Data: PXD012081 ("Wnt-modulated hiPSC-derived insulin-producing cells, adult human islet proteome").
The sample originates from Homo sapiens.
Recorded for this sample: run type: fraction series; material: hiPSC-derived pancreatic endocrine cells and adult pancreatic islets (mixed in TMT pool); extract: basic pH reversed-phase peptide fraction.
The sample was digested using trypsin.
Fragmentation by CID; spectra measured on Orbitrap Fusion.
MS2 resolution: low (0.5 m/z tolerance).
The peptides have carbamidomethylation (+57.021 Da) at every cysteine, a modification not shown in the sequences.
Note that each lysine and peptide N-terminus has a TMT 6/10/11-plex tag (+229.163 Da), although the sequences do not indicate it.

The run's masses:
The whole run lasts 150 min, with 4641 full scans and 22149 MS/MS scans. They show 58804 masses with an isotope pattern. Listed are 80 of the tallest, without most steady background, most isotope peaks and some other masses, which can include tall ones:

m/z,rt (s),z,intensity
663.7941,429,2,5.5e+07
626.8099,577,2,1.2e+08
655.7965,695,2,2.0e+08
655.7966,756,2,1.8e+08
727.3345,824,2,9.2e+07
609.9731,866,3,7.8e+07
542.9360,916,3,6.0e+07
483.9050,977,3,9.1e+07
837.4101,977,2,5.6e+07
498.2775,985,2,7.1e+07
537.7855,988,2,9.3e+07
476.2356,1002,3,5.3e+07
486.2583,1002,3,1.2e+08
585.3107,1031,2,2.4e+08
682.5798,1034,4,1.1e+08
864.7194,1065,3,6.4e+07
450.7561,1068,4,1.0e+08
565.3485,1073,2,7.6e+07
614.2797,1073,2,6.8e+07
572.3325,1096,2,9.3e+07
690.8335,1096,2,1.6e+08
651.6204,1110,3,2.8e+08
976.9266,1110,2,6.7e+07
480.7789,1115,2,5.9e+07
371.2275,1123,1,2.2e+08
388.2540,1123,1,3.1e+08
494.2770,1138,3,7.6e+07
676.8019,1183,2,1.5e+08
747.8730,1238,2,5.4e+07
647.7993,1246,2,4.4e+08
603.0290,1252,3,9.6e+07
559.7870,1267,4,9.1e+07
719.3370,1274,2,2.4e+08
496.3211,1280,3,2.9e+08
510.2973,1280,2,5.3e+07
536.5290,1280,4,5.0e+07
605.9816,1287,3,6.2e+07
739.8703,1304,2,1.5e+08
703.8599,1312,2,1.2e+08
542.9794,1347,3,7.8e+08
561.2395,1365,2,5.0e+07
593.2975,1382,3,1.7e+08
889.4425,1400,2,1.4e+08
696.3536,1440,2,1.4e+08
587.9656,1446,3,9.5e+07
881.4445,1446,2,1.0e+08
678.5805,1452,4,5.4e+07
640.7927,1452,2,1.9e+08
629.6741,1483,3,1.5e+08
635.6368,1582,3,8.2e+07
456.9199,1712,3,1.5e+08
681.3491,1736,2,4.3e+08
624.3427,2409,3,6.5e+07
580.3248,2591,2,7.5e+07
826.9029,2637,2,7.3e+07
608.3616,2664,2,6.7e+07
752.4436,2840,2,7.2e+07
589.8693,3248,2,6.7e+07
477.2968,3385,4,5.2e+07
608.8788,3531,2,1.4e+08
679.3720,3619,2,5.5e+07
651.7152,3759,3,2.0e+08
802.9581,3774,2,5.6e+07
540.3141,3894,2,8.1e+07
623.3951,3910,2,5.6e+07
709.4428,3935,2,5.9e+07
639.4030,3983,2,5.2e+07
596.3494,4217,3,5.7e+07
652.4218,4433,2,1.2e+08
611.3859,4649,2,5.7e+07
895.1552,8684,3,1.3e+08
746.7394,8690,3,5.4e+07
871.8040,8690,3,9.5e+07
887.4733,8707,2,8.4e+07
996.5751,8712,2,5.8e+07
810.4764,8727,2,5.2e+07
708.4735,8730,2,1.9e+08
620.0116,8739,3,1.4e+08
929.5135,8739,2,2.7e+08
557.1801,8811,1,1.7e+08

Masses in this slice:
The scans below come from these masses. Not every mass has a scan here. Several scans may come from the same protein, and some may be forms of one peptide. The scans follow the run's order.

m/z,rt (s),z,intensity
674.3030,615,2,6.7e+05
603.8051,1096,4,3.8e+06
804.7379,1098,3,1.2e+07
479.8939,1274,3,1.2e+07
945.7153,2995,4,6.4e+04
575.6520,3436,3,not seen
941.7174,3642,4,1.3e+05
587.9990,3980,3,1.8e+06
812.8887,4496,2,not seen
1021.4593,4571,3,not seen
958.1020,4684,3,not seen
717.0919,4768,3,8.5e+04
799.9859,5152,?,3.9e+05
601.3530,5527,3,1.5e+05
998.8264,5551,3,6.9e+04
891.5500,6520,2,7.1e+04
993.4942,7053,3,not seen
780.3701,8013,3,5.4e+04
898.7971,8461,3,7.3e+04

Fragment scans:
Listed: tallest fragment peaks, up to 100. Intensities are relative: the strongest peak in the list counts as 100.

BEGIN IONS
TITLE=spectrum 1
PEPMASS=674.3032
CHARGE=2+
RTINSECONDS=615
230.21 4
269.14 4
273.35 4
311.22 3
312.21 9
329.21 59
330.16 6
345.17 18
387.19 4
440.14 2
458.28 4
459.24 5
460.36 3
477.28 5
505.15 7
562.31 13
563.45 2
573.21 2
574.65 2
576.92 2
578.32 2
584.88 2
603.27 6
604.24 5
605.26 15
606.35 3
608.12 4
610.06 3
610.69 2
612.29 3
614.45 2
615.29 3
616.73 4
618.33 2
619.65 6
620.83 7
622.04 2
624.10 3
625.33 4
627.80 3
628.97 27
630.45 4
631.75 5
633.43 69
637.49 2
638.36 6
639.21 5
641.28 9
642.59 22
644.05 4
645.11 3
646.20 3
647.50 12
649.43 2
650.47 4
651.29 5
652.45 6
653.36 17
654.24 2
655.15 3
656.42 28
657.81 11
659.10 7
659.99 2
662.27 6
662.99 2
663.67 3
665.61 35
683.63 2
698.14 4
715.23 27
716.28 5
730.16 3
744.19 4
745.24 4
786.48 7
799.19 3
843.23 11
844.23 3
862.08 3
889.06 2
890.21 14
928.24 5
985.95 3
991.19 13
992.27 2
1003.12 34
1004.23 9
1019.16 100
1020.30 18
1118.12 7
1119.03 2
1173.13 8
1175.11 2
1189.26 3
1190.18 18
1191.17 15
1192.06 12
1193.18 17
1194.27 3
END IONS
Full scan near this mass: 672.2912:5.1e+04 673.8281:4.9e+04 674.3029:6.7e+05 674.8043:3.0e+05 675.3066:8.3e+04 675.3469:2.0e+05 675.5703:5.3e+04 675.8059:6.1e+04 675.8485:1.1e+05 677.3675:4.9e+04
Interpretation: DCGAPCEPGR (prob. 99%)
Source protein: Frizzled-7 (FZD7, O75084)
Peak labels:
312.21 y3-NH3
329.21 y3
345.17 b1
440.14 y4-H2O
458.28 y4
477.28 a2
505.15 b2
562.31 b3
563.45 b3+i
605.26 a4
615.29 b4-H2O
618.33 y5
633.43 b4
665.61 precursor-H2O^2
715.23 y6
716.28 y6+i
730.16 b5
843.23 y8
844.23 y8+i
890.21 b6
1003.12 y9
1004.23 y9+i
1019.16 b7
1020.30 b7+i

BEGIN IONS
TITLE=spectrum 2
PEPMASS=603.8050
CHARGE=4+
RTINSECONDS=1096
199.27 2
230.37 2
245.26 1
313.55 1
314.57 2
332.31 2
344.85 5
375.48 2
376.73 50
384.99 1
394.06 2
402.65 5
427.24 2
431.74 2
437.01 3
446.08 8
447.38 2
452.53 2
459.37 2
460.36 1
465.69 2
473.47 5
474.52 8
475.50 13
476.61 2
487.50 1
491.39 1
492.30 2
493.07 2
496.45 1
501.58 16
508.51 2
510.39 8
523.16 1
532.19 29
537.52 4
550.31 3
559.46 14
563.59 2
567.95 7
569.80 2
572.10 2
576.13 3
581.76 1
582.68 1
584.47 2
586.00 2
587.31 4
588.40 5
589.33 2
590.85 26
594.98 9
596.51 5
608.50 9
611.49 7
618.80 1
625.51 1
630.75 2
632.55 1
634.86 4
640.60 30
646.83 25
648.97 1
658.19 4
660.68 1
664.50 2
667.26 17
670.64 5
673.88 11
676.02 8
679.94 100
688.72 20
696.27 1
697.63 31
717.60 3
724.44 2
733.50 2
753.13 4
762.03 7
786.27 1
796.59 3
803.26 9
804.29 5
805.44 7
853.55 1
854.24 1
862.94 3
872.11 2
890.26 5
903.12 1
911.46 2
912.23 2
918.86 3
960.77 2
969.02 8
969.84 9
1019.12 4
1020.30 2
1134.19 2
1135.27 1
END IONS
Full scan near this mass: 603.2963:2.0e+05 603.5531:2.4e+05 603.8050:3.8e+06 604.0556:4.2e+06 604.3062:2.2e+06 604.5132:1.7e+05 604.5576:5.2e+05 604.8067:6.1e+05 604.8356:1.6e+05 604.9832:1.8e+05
Interpretation: NSQEDSEDSEDKDVK (prob. 99%)
Source protein: Nuclear ubiquitous casein and cyclin-dependent kinase substrate 1 (NUCKS1, Q9H1E3)
Peak labels:
376.73 y1
446.08 b6^2
474.52 y4^2
475.50 y2
476.61 y2+i
501.58 b7-H2O^2
510.39 b7^2
532.19 y5^2
559.46 b3
567.95 b8^2
590.85 y3
611.49 b9^2
667.26 b10-H2O^2
670.64 b4-H2O
676.02 b10^2
688.72 b4 or y8-H2O^2
697.63 y8^2
733.50 b11^2
912.23 b12^2
969.84 b13^2
1019.12 b14^2

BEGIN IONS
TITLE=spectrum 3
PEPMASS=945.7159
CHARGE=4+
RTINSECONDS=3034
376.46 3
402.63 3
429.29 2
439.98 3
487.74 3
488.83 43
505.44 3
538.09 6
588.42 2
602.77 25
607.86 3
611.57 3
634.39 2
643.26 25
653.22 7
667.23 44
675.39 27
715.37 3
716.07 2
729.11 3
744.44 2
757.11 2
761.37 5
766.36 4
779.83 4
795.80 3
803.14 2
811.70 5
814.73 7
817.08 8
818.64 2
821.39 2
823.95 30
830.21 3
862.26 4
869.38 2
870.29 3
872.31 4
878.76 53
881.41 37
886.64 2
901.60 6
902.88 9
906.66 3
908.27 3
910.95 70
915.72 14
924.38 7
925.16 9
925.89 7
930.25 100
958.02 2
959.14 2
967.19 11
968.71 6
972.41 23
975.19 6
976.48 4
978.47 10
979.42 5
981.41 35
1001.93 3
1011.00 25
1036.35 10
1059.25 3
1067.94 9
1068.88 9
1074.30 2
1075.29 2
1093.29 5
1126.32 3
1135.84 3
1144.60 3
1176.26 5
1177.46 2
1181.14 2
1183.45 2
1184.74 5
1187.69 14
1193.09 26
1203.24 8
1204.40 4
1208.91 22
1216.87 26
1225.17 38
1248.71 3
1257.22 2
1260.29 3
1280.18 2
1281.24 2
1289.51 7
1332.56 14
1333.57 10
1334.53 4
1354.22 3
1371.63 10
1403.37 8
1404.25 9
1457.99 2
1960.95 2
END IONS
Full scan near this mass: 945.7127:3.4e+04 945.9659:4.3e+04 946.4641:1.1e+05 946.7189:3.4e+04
Interpretation: SKEGDVEEPTDDSLPTTGDAGGREPM(+15.99)EEK (prob. 99%)
Source protein: General transcription factor 3C polypeptide 4 (GTF3C4, Q9UKN8)
Peak labels:
376.46 y1
439.98 y5^2
505.44 y2
602.77 b7^2
634.39 y3
667.23 b8^2
715.37 b9^2
817.08 y21^3
878.76 y5
881.41 b12^2
902.88 y23^3
967.19 y16^2
972.41 b14-H2O^2 or b14-NH3^2
981.41 b14^2
1036.35 y27^3
1067.94 y18^2
1176.26 y20^2
1216.87 b19^2
1332.56 b8
1333.57 b8+i
1403.37 y24^2
1960.95 b14

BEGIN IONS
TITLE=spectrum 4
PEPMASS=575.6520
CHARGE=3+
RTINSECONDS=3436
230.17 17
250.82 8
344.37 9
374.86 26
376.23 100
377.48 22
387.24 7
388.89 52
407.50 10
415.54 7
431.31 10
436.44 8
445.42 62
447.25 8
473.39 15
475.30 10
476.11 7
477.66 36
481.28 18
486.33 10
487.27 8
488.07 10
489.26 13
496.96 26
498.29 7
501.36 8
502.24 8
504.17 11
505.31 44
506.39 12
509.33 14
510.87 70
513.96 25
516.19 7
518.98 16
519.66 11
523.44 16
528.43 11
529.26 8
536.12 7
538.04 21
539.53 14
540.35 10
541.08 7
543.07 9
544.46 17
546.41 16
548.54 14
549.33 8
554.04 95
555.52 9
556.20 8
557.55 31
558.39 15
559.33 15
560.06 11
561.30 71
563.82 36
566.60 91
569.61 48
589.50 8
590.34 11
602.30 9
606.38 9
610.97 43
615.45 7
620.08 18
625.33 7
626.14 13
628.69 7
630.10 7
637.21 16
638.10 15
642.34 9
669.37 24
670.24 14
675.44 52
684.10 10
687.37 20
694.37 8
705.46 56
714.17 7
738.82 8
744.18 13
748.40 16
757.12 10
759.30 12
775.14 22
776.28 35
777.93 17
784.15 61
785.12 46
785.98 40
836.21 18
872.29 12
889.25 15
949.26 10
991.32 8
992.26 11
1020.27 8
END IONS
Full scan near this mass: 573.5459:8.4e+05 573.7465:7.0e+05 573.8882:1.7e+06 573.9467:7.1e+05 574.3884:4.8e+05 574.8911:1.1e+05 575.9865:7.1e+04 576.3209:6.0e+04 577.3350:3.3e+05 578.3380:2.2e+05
Interpretation: RNFELMEAEK (prob. 99%)
Source protein: Erlin-1 (ERLIN1, O75477)
Peak labels:
250.82 b2^2
376.23 y1
388.89 b4^2
436.44 b5-H2O^2
445.42 b5^2
475.30 y6^2
505.31 y2
506.39 y2+i
510.87 b6^2
559.33 y3-NH3
569.61 precursor-H2O^3
610.97 b8^2
675.44 b9^2
687.37 y4-H2O
705.46 y4
776.28 b4

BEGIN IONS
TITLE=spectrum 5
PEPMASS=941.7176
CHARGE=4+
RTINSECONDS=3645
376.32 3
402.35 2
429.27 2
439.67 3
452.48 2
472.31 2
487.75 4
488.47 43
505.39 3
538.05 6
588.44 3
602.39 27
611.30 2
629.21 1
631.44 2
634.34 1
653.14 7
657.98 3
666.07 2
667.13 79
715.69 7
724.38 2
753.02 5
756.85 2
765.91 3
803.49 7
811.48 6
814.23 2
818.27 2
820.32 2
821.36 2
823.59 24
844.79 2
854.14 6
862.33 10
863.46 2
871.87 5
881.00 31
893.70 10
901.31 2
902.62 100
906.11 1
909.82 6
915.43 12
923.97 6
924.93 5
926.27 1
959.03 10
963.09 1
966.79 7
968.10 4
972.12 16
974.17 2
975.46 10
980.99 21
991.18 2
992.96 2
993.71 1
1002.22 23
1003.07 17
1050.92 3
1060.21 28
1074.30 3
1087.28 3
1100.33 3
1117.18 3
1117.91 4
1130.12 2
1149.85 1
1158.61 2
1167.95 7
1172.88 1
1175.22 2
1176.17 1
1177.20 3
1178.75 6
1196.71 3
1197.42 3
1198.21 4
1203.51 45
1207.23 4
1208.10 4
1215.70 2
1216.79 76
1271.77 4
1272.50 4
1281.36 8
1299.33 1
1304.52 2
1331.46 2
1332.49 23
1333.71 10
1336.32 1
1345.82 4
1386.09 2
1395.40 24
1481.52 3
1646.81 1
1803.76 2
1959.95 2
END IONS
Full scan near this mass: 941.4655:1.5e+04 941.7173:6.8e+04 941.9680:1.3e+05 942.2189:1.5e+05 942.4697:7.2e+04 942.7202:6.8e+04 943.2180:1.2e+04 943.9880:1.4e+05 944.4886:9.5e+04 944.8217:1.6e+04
Against scan 3, the neutral mass is about 15.99 Da lighter. Shared peaks include scan 3's b7^2, b12^2 and b14^2. Shifted by that mass, divided by the ion's charge: scan 3's y5 to 862.33, y16^2 to 959.03, y18^2 to 1060.21, y20^2 to 1167.95, y24^2 to 1395.40.
Interpretation: SKEGDVEEPTDDSLPTTGDAGGREPMEEK (prob. 98%)
Source protein: General transcription factor 3C polypeptide 4 (GTF3C4, Q9UKN8)
Peak labels:
488.47 b5^2
602.39 b7^2
667.13 b8^2 or y10^2
765.91 b10^2
823.59 b11^2
844.79 y14-H2O^2
862.33 y5
863.46 y5+i
881.00 b12^2
893.70 y15-H2O^2 or y15-NH3^2
902.62 y15^2
915.43 b13-H2O^2
959.03 y16^2
972.12 b14-H2O^2
975.46 b5
980.99 b14^2
1002.22 y17^2
1050.92 y18-H2O^2
1060.21 y18^2
1117.91 y19^2
1167.95 y20^2
1203.51 b7
1216.79 y21^2 or b19^2
1281.36 y22^2
1332.49 y10 or b8
1395.40 y24^2
1481.52 y26^2
1803.76 y15

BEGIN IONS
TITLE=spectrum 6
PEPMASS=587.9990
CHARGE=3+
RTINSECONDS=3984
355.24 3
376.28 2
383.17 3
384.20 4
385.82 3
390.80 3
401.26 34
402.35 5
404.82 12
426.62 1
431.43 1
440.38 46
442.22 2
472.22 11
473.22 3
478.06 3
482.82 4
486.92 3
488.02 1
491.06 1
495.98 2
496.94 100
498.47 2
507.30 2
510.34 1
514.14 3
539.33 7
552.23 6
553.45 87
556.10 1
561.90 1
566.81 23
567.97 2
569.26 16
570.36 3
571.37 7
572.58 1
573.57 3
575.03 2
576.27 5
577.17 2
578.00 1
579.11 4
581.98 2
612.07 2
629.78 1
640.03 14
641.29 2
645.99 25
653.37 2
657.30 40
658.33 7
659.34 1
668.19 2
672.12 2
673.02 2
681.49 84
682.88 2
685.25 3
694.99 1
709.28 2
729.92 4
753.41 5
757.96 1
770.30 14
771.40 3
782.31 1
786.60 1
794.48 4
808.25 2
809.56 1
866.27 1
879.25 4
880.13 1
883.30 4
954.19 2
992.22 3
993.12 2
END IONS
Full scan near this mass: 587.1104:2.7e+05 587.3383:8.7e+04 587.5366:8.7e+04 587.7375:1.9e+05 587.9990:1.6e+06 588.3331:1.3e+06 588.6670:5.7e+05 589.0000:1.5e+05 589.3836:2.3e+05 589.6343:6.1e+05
Interpretation: HADVGVALLANAPER (prob. 99%)
Source protein: Endoplasmic reticulum transmembrane helix translocase (ATP13A1, Q9HD20)
Peak labels:
383.17 y3-H2O
384.20 y3-NH3
385.82 y7^2
401.26 y3
402.35 y3+i
404.82 b6^2
440.38 b7^2
442.22 y8^2
472.22 y4
473.22 y4+i
496.94 b8^2
553.45 b9^2 or b3
569.26 y5-NH3
570.36 y5-NH3+i
645.99 b11^2
657.30 y6
658.33 y6+i
681.49 b12^2
729.92 b13^2
770.30 y7
771.40 y7+i
794.48 b14^2

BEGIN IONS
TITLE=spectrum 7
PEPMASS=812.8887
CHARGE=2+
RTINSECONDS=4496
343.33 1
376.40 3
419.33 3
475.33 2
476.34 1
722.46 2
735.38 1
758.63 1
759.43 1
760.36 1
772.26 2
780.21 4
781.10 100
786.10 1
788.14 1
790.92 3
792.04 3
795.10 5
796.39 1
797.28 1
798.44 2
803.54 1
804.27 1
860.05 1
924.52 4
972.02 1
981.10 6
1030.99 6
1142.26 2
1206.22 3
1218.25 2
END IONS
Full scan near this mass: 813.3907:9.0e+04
Interpretation: LYM(+15.99)YCTEPFR (prob. 90%)
Source protein: Endoplasmic reticulum transmembrane helix translocase (ATP13A1, Q9HD20)
Peak labels:
790.92 y6-H2O
1206.22 b7

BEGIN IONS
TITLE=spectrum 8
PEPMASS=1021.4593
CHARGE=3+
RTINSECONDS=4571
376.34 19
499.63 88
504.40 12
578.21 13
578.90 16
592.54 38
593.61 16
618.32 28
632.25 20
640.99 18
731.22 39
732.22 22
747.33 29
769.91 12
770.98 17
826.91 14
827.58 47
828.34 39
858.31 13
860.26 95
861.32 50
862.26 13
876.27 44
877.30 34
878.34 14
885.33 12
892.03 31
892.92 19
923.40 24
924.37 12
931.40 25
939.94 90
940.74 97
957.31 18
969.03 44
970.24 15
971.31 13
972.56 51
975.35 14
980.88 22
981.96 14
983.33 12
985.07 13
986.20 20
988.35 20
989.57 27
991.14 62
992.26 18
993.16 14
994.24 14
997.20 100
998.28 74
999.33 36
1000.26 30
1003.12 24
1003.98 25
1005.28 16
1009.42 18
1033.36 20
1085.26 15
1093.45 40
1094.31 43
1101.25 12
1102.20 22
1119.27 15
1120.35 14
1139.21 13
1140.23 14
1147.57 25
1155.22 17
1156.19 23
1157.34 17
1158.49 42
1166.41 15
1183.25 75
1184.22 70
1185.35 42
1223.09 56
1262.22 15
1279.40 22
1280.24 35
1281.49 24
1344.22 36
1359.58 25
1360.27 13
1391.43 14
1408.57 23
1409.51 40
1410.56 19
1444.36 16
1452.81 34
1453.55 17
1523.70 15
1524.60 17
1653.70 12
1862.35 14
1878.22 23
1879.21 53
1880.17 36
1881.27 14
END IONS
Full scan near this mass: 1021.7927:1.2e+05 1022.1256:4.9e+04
Interpretation: unassigned

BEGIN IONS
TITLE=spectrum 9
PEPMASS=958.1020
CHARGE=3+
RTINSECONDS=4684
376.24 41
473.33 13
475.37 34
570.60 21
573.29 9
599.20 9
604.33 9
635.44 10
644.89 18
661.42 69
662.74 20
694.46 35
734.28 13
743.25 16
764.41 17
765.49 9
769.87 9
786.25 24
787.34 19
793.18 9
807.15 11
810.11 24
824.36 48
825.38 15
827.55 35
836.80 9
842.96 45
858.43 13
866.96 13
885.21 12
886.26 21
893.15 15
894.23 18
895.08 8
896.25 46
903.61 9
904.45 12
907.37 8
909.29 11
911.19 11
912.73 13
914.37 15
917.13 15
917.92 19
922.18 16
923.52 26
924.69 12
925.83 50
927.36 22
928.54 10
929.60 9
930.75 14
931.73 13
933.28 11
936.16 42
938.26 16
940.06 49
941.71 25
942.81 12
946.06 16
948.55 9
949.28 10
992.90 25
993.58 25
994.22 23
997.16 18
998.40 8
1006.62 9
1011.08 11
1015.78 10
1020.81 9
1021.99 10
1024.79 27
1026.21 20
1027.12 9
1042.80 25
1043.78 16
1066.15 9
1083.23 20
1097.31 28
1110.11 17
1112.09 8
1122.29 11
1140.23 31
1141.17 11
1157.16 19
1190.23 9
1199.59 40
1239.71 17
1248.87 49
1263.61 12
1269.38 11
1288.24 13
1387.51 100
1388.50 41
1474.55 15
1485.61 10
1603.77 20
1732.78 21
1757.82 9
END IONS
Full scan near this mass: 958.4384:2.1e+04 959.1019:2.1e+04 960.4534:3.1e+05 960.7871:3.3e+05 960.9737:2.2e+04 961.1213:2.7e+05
Interpretation: EDTGTYTCMVSEEGGN(+0.98)SYGEVK (prob. 90%)
Source protein: Junctional adhesion molecule A (F11R, Q9Y624)
Peak labels:
376.24 y1
475.37 y2
604.33 y3
635.44 y10^2
661.42 y4
694.46 b10^2
743.25 y12^2
793.18 y13^2 or b12-H2O^2
824.36 y5
825.38 y5+i
858.43 y14^2
866.96 b13^2
896.25 b6
938.26 y15^2
1024.79 b17^2
1140.23 y9
1141.17 y9+i
1199.59 b20^2
1248.87 b21^2
1269.38 y10
1387.51 b10
1388.50 b10+i
1474.55 b11
1485.61 y12
1603.77 b12
1732.78 b13

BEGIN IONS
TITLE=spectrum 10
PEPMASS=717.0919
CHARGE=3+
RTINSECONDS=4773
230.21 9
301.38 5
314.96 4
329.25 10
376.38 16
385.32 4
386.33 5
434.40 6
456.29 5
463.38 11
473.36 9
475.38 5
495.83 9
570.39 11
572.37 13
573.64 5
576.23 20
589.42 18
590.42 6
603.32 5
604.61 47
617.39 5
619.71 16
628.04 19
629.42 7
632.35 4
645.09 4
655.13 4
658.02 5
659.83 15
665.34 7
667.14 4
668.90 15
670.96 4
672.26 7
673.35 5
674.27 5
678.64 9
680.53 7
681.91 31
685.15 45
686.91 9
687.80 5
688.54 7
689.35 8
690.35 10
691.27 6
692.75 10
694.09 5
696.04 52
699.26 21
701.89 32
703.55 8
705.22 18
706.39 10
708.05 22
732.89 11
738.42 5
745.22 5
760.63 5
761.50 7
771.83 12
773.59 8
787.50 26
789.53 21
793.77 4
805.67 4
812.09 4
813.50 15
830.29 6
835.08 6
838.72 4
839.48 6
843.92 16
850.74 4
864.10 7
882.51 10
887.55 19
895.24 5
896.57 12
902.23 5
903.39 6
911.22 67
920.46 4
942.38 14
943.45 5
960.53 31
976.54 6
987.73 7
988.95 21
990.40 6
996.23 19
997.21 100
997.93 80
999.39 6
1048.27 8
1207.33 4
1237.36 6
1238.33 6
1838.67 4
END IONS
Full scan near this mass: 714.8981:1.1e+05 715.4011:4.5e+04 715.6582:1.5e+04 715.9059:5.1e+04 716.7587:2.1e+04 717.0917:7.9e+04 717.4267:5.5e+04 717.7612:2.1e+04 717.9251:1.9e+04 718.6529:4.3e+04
Interpretation: VGSVLQEGCGKISK (prob. 99%)
Source protein: Succinate dehydrogenase [ubiquinone] flavoprotein subunit, mitochondrial (SDHA, P31040)
Peak labels:
329.25 b1
376.38 y1
386.33 b2
463.38 y2
473.36 b3
495.83 y5^2
572.37 b4
576.23 y3
604.61 y7^2
659.83 y8-H2O^2
668.90 y8^2
685.15 b5
732.89 y9^2
787.50 b11^2
789.53 y10^2
813.50 b6
843.92 b12^2
882.51 y12^2
887.55 b13^2
911.22 y13^2
942.38 b7
943.45 b7+i
999.39 b8

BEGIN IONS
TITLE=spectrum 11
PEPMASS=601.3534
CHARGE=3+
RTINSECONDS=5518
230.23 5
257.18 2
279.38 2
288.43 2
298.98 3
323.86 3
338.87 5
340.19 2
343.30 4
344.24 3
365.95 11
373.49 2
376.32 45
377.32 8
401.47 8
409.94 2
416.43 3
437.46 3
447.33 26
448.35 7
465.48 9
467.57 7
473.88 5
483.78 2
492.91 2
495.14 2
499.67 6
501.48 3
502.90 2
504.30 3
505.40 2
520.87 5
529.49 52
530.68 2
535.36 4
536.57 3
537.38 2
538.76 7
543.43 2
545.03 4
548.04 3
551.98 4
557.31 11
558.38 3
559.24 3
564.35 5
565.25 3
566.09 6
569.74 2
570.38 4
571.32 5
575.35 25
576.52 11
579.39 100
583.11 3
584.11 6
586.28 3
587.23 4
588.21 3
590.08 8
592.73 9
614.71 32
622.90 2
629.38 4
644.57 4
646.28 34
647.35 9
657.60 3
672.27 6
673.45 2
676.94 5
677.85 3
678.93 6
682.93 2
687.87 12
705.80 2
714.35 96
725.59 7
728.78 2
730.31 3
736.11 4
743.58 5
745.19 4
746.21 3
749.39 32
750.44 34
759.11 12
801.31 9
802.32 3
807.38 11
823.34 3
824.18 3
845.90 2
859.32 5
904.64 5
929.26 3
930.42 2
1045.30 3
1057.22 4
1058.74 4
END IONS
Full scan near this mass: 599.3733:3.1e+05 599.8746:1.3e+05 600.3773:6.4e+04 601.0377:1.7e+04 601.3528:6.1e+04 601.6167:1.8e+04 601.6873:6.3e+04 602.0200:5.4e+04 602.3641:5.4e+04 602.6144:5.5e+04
Interpretation: VTELEQQVAQAK (prob. 99%)
Source protein: SH3 domain-binding protein 5-like (SH3BP5L, Q7L8J4)
Peak labels:
376.32 y1
377.32 y1+i
401.47 b5^2
447.33 y2
448.35 y2+i
465.48 b6^2
529.49 b7^2
557.31 y3-H2O or y8-NH3^2
559.24 b3
575.35 y3
576.52 y3+i
614.71 b9^2
646.28 y4
647.35 y4+i
714.35 b11^2
801.31 b5
802.32 b5+i

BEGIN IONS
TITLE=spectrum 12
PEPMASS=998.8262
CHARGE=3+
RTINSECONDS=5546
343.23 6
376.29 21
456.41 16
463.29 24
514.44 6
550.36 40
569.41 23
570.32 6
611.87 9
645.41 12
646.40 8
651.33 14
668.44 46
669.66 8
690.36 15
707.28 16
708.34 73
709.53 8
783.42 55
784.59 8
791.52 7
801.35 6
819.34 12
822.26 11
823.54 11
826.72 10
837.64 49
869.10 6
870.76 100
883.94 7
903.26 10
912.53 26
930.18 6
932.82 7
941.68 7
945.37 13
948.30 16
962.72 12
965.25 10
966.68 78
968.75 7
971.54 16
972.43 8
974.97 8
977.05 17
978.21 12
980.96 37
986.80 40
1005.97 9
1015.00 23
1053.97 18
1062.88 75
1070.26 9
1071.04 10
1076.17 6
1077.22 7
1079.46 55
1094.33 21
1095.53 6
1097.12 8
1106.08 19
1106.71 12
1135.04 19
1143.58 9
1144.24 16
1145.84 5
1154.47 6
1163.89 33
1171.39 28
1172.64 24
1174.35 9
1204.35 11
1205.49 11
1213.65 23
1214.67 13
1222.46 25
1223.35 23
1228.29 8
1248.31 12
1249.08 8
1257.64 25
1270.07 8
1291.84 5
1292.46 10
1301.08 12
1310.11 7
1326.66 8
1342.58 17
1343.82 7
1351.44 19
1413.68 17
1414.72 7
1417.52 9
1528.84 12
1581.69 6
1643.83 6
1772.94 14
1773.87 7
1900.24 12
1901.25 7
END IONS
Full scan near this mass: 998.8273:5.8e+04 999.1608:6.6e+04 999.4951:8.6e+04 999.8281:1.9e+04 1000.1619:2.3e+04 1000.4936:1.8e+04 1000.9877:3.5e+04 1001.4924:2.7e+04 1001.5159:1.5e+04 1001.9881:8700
Interpretation: ILLVDSPGM(+15.99)GNADDEQQEEGTSSK (prob. 98%)
Source protein: General transcription factor 3C polypeptide 4 (GTF3C4, Q9UKN8)
Peak labels:
343.23 b1
376.29 y1
456.41 b2
463.29 y2
550.36 y3
569.41 b3
570.32 b3+i
611.87 y9^2
651.33 y4
668.44 b4
690.36 y5-H2O
707.28 b12^2
708.34 y5
709.53 y5+i
783.42 b5
784.59 b5+i
791.52 y12^2
819.34 y6-H2O
822.26 b14^2
826.72 y13^2
837.64 y6
870.76 b6
883.94 y14^2
912.53 y15^2
966.68 y7
977.05 y16-H2O^2
1053.97 y18-H2O^2
1062.88 y18^2
1079.46 b18^2
1094.33 y8
1095.53 y8+i
1106.71 y19^2
1135.04 b19-H2O^2
1144.24 b19^2
1163.89 y20^2
1172.64 b20^2
1213.65 y21^2
1222.46 y9
1223.35 y9+i
1257.64 b22-H2O^2
1270.07 y22^2
1301.08 b23-H2O^2
1310.11 b23^2
1326.66 y23^2
1342.58 b11
1351.44 y10
1413.68 b12
1414.72 b12+i
1528.84 b13
1581.69 y12
1643.83 b14
1772.94 b15
1773.87 b15+i

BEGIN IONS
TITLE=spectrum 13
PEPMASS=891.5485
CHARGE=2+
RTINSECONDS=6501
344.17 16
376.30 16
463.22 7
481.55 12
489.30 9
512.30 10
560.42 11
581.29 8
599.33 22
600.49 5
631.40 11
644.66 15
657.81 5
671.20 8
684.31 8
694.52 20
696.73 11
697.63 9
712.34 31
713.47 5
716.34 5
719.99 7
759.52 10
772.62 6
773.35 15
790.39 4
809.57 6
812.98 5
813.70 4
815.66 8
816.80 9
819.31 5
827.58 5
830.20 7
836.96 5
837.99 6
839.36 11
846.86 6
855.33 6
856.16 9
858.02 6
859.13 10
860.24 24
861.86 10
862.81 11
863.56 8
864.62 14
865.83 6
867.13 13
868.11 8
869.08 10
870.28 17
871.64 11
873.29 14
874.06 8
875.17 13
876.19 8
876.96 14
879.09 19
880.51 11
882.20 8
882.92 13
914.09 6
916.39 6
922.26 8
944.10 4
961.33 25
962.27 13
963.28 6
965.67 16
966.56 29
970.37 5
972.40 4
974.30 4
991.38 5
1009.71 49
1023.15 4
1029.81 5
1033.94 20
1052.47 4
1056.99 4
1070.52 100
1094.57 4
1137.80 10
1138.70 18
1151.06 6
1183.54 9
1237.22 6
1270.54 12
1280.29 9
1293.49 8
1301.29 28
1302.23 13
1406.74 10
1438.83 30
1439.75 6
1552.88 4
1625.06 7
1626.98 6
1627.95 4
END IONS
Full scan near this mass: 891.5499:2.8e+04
Interpretation: NPASLPLTQAALK (prob. 99%)
Source protein: Treacle protein (TCOF1, Q13428)
Peak labels:
344.17 b1
376.30 y1
489.30 y2
512.30 b3
560.42 y3
581.29 b4-H2O
599.33 b4
600.49 b4+i
631.40 y4
684.31 a5
712.34 b5
713.47 b5+i
719.99 y12^2
759.52 y5
809.57 b6
1070.52 y8
1406.74 b12
1438.83 y12
1439.75 y12+i

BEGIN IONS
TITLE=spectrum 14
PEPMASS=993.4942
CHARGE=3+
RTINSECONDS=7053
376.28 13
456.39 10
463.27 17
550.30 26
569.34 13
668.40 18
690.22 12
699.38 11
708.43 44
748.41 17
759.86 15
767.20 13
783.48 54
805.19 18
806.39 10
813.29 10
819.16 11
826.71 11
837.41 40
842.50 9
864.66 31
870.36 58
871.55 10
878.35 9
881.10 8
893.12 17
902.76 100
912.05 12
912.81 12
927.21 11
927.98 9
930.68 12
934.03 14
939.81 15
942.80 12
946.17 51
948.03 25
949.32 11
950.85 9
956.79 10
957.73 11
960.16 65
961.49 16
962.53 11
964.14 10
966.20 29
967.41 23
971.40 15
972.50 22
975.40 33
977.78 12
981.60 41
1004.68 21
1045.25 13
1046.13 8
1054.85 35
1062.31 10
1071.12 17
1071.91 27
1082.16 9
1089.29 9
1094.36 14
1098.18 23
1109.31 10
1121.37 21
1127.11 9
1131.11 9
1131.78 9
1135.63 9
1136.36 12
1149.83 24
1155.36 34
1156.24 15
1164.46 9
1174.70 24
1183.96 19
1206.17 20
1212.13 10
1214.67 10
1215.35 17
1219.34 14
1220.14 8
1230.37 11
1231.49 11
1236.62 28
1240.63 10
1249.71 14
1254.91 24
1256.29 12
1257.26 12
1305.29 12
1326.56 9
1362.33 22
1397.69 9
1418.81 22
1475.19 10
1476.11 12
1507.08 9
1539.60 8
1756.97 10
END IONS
Relative to scan 12, the neutral mass is about 16.00 Da lighter. Recurring here: that scan's y1, y2, y3, y5, y6, y7, y8 and y13^2. Moved by the same mass, divided by the ion's charge: scan 12's b11 to 1326.56, b12 to 1397.69, b12^2 to 699.38, b20^2 to 1164.46, y18^2 to 1054.85.
Interpretation: ILLVDSPGMGNADDEQQEEGTSSK (prob. 99%)
Source protein: General transcription factor 3C polypeptide 4 (GTF3C4, Q9UKN8)
Peak labels:
376.28 y1
456.39 b2
463.27 y2
550.30 y3
569.34 b3
668.40 b4
690.22 y5-H2O or b12-H2O^2
699.38 b12^2
708.43 y5
783.48 b5
826.71 y13^2
837.41 y6
870.36 b6
871.55 b6+i
934.03 b16-H2O^2
942.80 b16^2
949.32 y7-NH3 or b7-H2O
966.20 y7
977.78 y16^2
1054.85 y18^2
1094.36 y8
1127.11 b19-H2O^2
1164.46 b20^2
1326.56 b11
1397.69 b12

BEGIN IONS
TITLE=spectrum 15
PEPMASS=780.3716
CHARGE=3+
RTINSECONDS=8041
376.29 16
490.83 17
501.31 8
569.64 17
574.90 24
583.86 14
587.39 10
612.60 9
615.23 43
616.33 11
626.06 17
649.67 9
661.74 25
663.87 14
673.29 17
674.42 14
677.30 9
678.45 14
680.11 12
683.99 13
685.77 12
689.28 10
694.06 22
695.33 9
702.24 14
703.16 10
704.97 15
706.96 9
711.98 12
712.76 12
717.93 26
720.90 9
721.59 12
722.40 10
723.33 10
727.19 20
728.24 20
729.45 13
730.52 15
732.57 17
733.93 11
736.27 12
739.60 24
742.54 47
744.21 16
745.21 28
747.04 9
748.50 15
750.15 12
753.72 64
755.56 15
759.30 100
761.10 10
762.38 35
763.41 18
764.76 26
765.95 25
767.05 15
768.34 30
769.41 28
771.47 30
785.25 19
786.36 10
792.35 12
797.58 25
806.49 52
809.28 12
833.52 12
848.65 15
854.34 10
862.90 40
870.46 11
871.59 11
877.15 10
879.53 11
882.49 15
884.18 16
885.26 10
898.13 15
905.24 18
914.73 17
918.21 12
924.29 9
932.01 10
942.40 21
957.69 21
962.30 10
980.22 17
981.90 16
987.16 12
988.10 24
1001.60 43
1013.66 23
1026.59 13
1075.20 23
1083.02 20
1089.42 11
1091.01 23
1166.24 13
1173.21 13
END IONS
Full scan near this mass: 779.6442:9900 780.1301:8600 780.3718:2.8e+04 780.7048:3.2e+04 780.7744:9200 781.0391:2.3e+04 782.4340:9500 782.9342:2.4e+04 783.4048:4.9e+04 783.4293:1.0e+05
Interpretation: LM(+15.99)STSNTWCDLGINYYR (prob. 90%)
Source protein: Superkiller complex protein 3 (SKIC3, Q6PGP7)
Peak labels:
501.31 y3
583.86 b8^2
587.39 y9^2
615.23 y4
616.33 y4+i
663.87 b9^2
678.45 b4
728.24 y5
785.25 y6
786.36 y6+i
806.49 b12^2
862.90 b13^2
879.53 b6
1001.60 b15^2
1083.02 b16^2

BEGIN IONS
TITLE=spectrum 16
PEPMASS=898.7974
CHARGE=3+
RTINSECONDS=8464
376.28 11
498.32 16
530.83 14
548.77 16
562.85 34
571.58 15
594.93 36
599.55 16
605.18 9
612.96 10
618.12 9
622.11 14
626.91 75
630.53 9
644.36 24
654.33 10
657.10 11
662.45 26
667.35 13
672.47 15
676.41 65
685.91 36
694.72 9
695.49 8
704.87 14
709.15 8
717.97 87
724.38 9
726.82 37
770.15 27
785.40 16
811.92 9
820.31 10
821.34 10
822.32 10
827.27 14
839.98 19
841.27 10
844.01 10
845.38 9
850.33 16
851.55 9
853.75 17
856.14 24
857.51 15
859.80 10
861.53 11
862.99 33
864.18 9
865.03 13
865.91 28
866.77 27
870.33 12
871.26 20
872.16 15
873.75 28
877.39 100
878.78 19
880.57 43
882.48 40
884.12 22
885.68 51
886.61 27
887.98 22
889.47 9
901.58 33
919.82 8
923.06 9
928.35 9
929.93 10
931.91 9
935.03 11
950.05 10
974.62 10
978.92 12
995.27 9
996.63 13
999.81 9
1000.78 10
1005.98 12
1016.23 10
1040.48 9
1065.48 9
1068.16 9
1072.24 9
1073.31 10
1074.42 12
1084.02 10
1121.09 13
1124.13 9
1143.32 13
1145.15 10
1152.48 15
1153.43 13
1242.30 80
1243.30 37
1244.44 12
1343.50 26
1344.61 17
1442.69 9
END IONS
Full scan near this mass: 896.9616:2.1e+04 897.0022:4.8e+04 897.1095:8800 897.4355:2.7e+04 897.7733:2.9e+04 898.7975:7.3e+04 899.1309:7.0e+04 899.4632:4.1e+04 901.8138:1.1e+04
Interpretation: GLTM(+15.99)LD(-18.01)HEQVTPEDPGAQFLIR (prob. 40%); alternatively GLT(-18.01)M(+15.99)LDHEQVTPEDPGAQFLIR (prob. 40%); alternatively other (prob. 20%)
Source protein: SUMO-activating enzyme subunit 1 (SAE1, Q9UBE0)
Peak labels for the first candidate:
498.32 b7^2
562.85 b8^2
626.91 b9^2
672.47 y12^2
676.41 y5
717.97 b11-H2O^2
726.82 b11^2
839.98 b13^2
850.33 y15^2
901.58 y8
974.62 b16^2
1343.50 y12
1344.61 y12+i
1442.69 y13

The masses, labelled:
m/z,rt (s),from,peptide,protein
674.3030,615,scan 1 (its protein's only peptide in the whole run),DCGAPCEPGR,FZD7 (rests on one peptide)
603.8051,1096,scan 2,NSQEDSEDSEDKDVK,NUCKS1
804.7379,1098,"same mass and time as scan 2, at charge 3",NSQEDSEDSEDKDVK,NUCKS1
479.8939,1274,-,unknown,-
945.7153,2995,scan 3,SKEGDVEEPTDDSLPTTGDAGGREPM(+15.99)EEK,GTF3C4
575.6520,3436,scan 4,RNFELMEAEK,ERLIN1
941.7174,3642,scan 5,SKEGDVEEPTDDSLPTTGDAGGREPMEEK,GTF3C4
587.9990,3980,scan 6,HADVGVALLANAPER,ATP13A1
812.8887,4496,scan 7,LYM(+15.99)YCTEPFR,ATP13A1
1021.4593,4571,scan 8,unknown,-
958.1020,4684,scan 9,EDTGTYTCMVSEEGGN(+0.98)SYGEVK,F11R
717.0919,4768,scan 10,VGSVLQEGCGKISK,SDHA
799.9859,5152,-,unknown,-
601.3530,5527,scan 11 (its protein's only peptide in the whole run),VTELEQQVAQAK,SH3BP5L (rests on one peptide)
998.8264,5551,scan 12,ILLVDSPGM(+15.99)GNADDEQQEEGTSSK,GTF3C4
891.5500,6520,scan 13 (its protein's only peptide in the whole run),NPASLPLTQAALK,TCOF1 (rests on one peptide)
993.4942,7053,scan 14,ILLVDSPGMGNADDEQQEEGTSSK,GTF3C4
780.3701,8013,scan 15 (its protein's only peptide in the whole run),LM(+15.99)STSNTWCDLGINYYR,SKIC3 (rests on one peptide)
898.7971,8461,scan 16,GLTM(+15.99)LD(-18.01)HEQVTPEDPGAQFLIR (site uncertain),SAE1

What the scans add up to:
- Scans 3, 5, 12 and 14: 2 peptides of General transcription factor 3C polypeptide 4 (GTF3C4, Q9UKN8). These scans cover residues 606-629 and 640-668 of its 822 residues.
- Scans 6 and 7: 2 peptides of Endoplasmic reticulum transmembrane helix translocase (ATP13A1, Q9HD20). These scans cover residues 511-520 and 874-888 of its 1204 residues.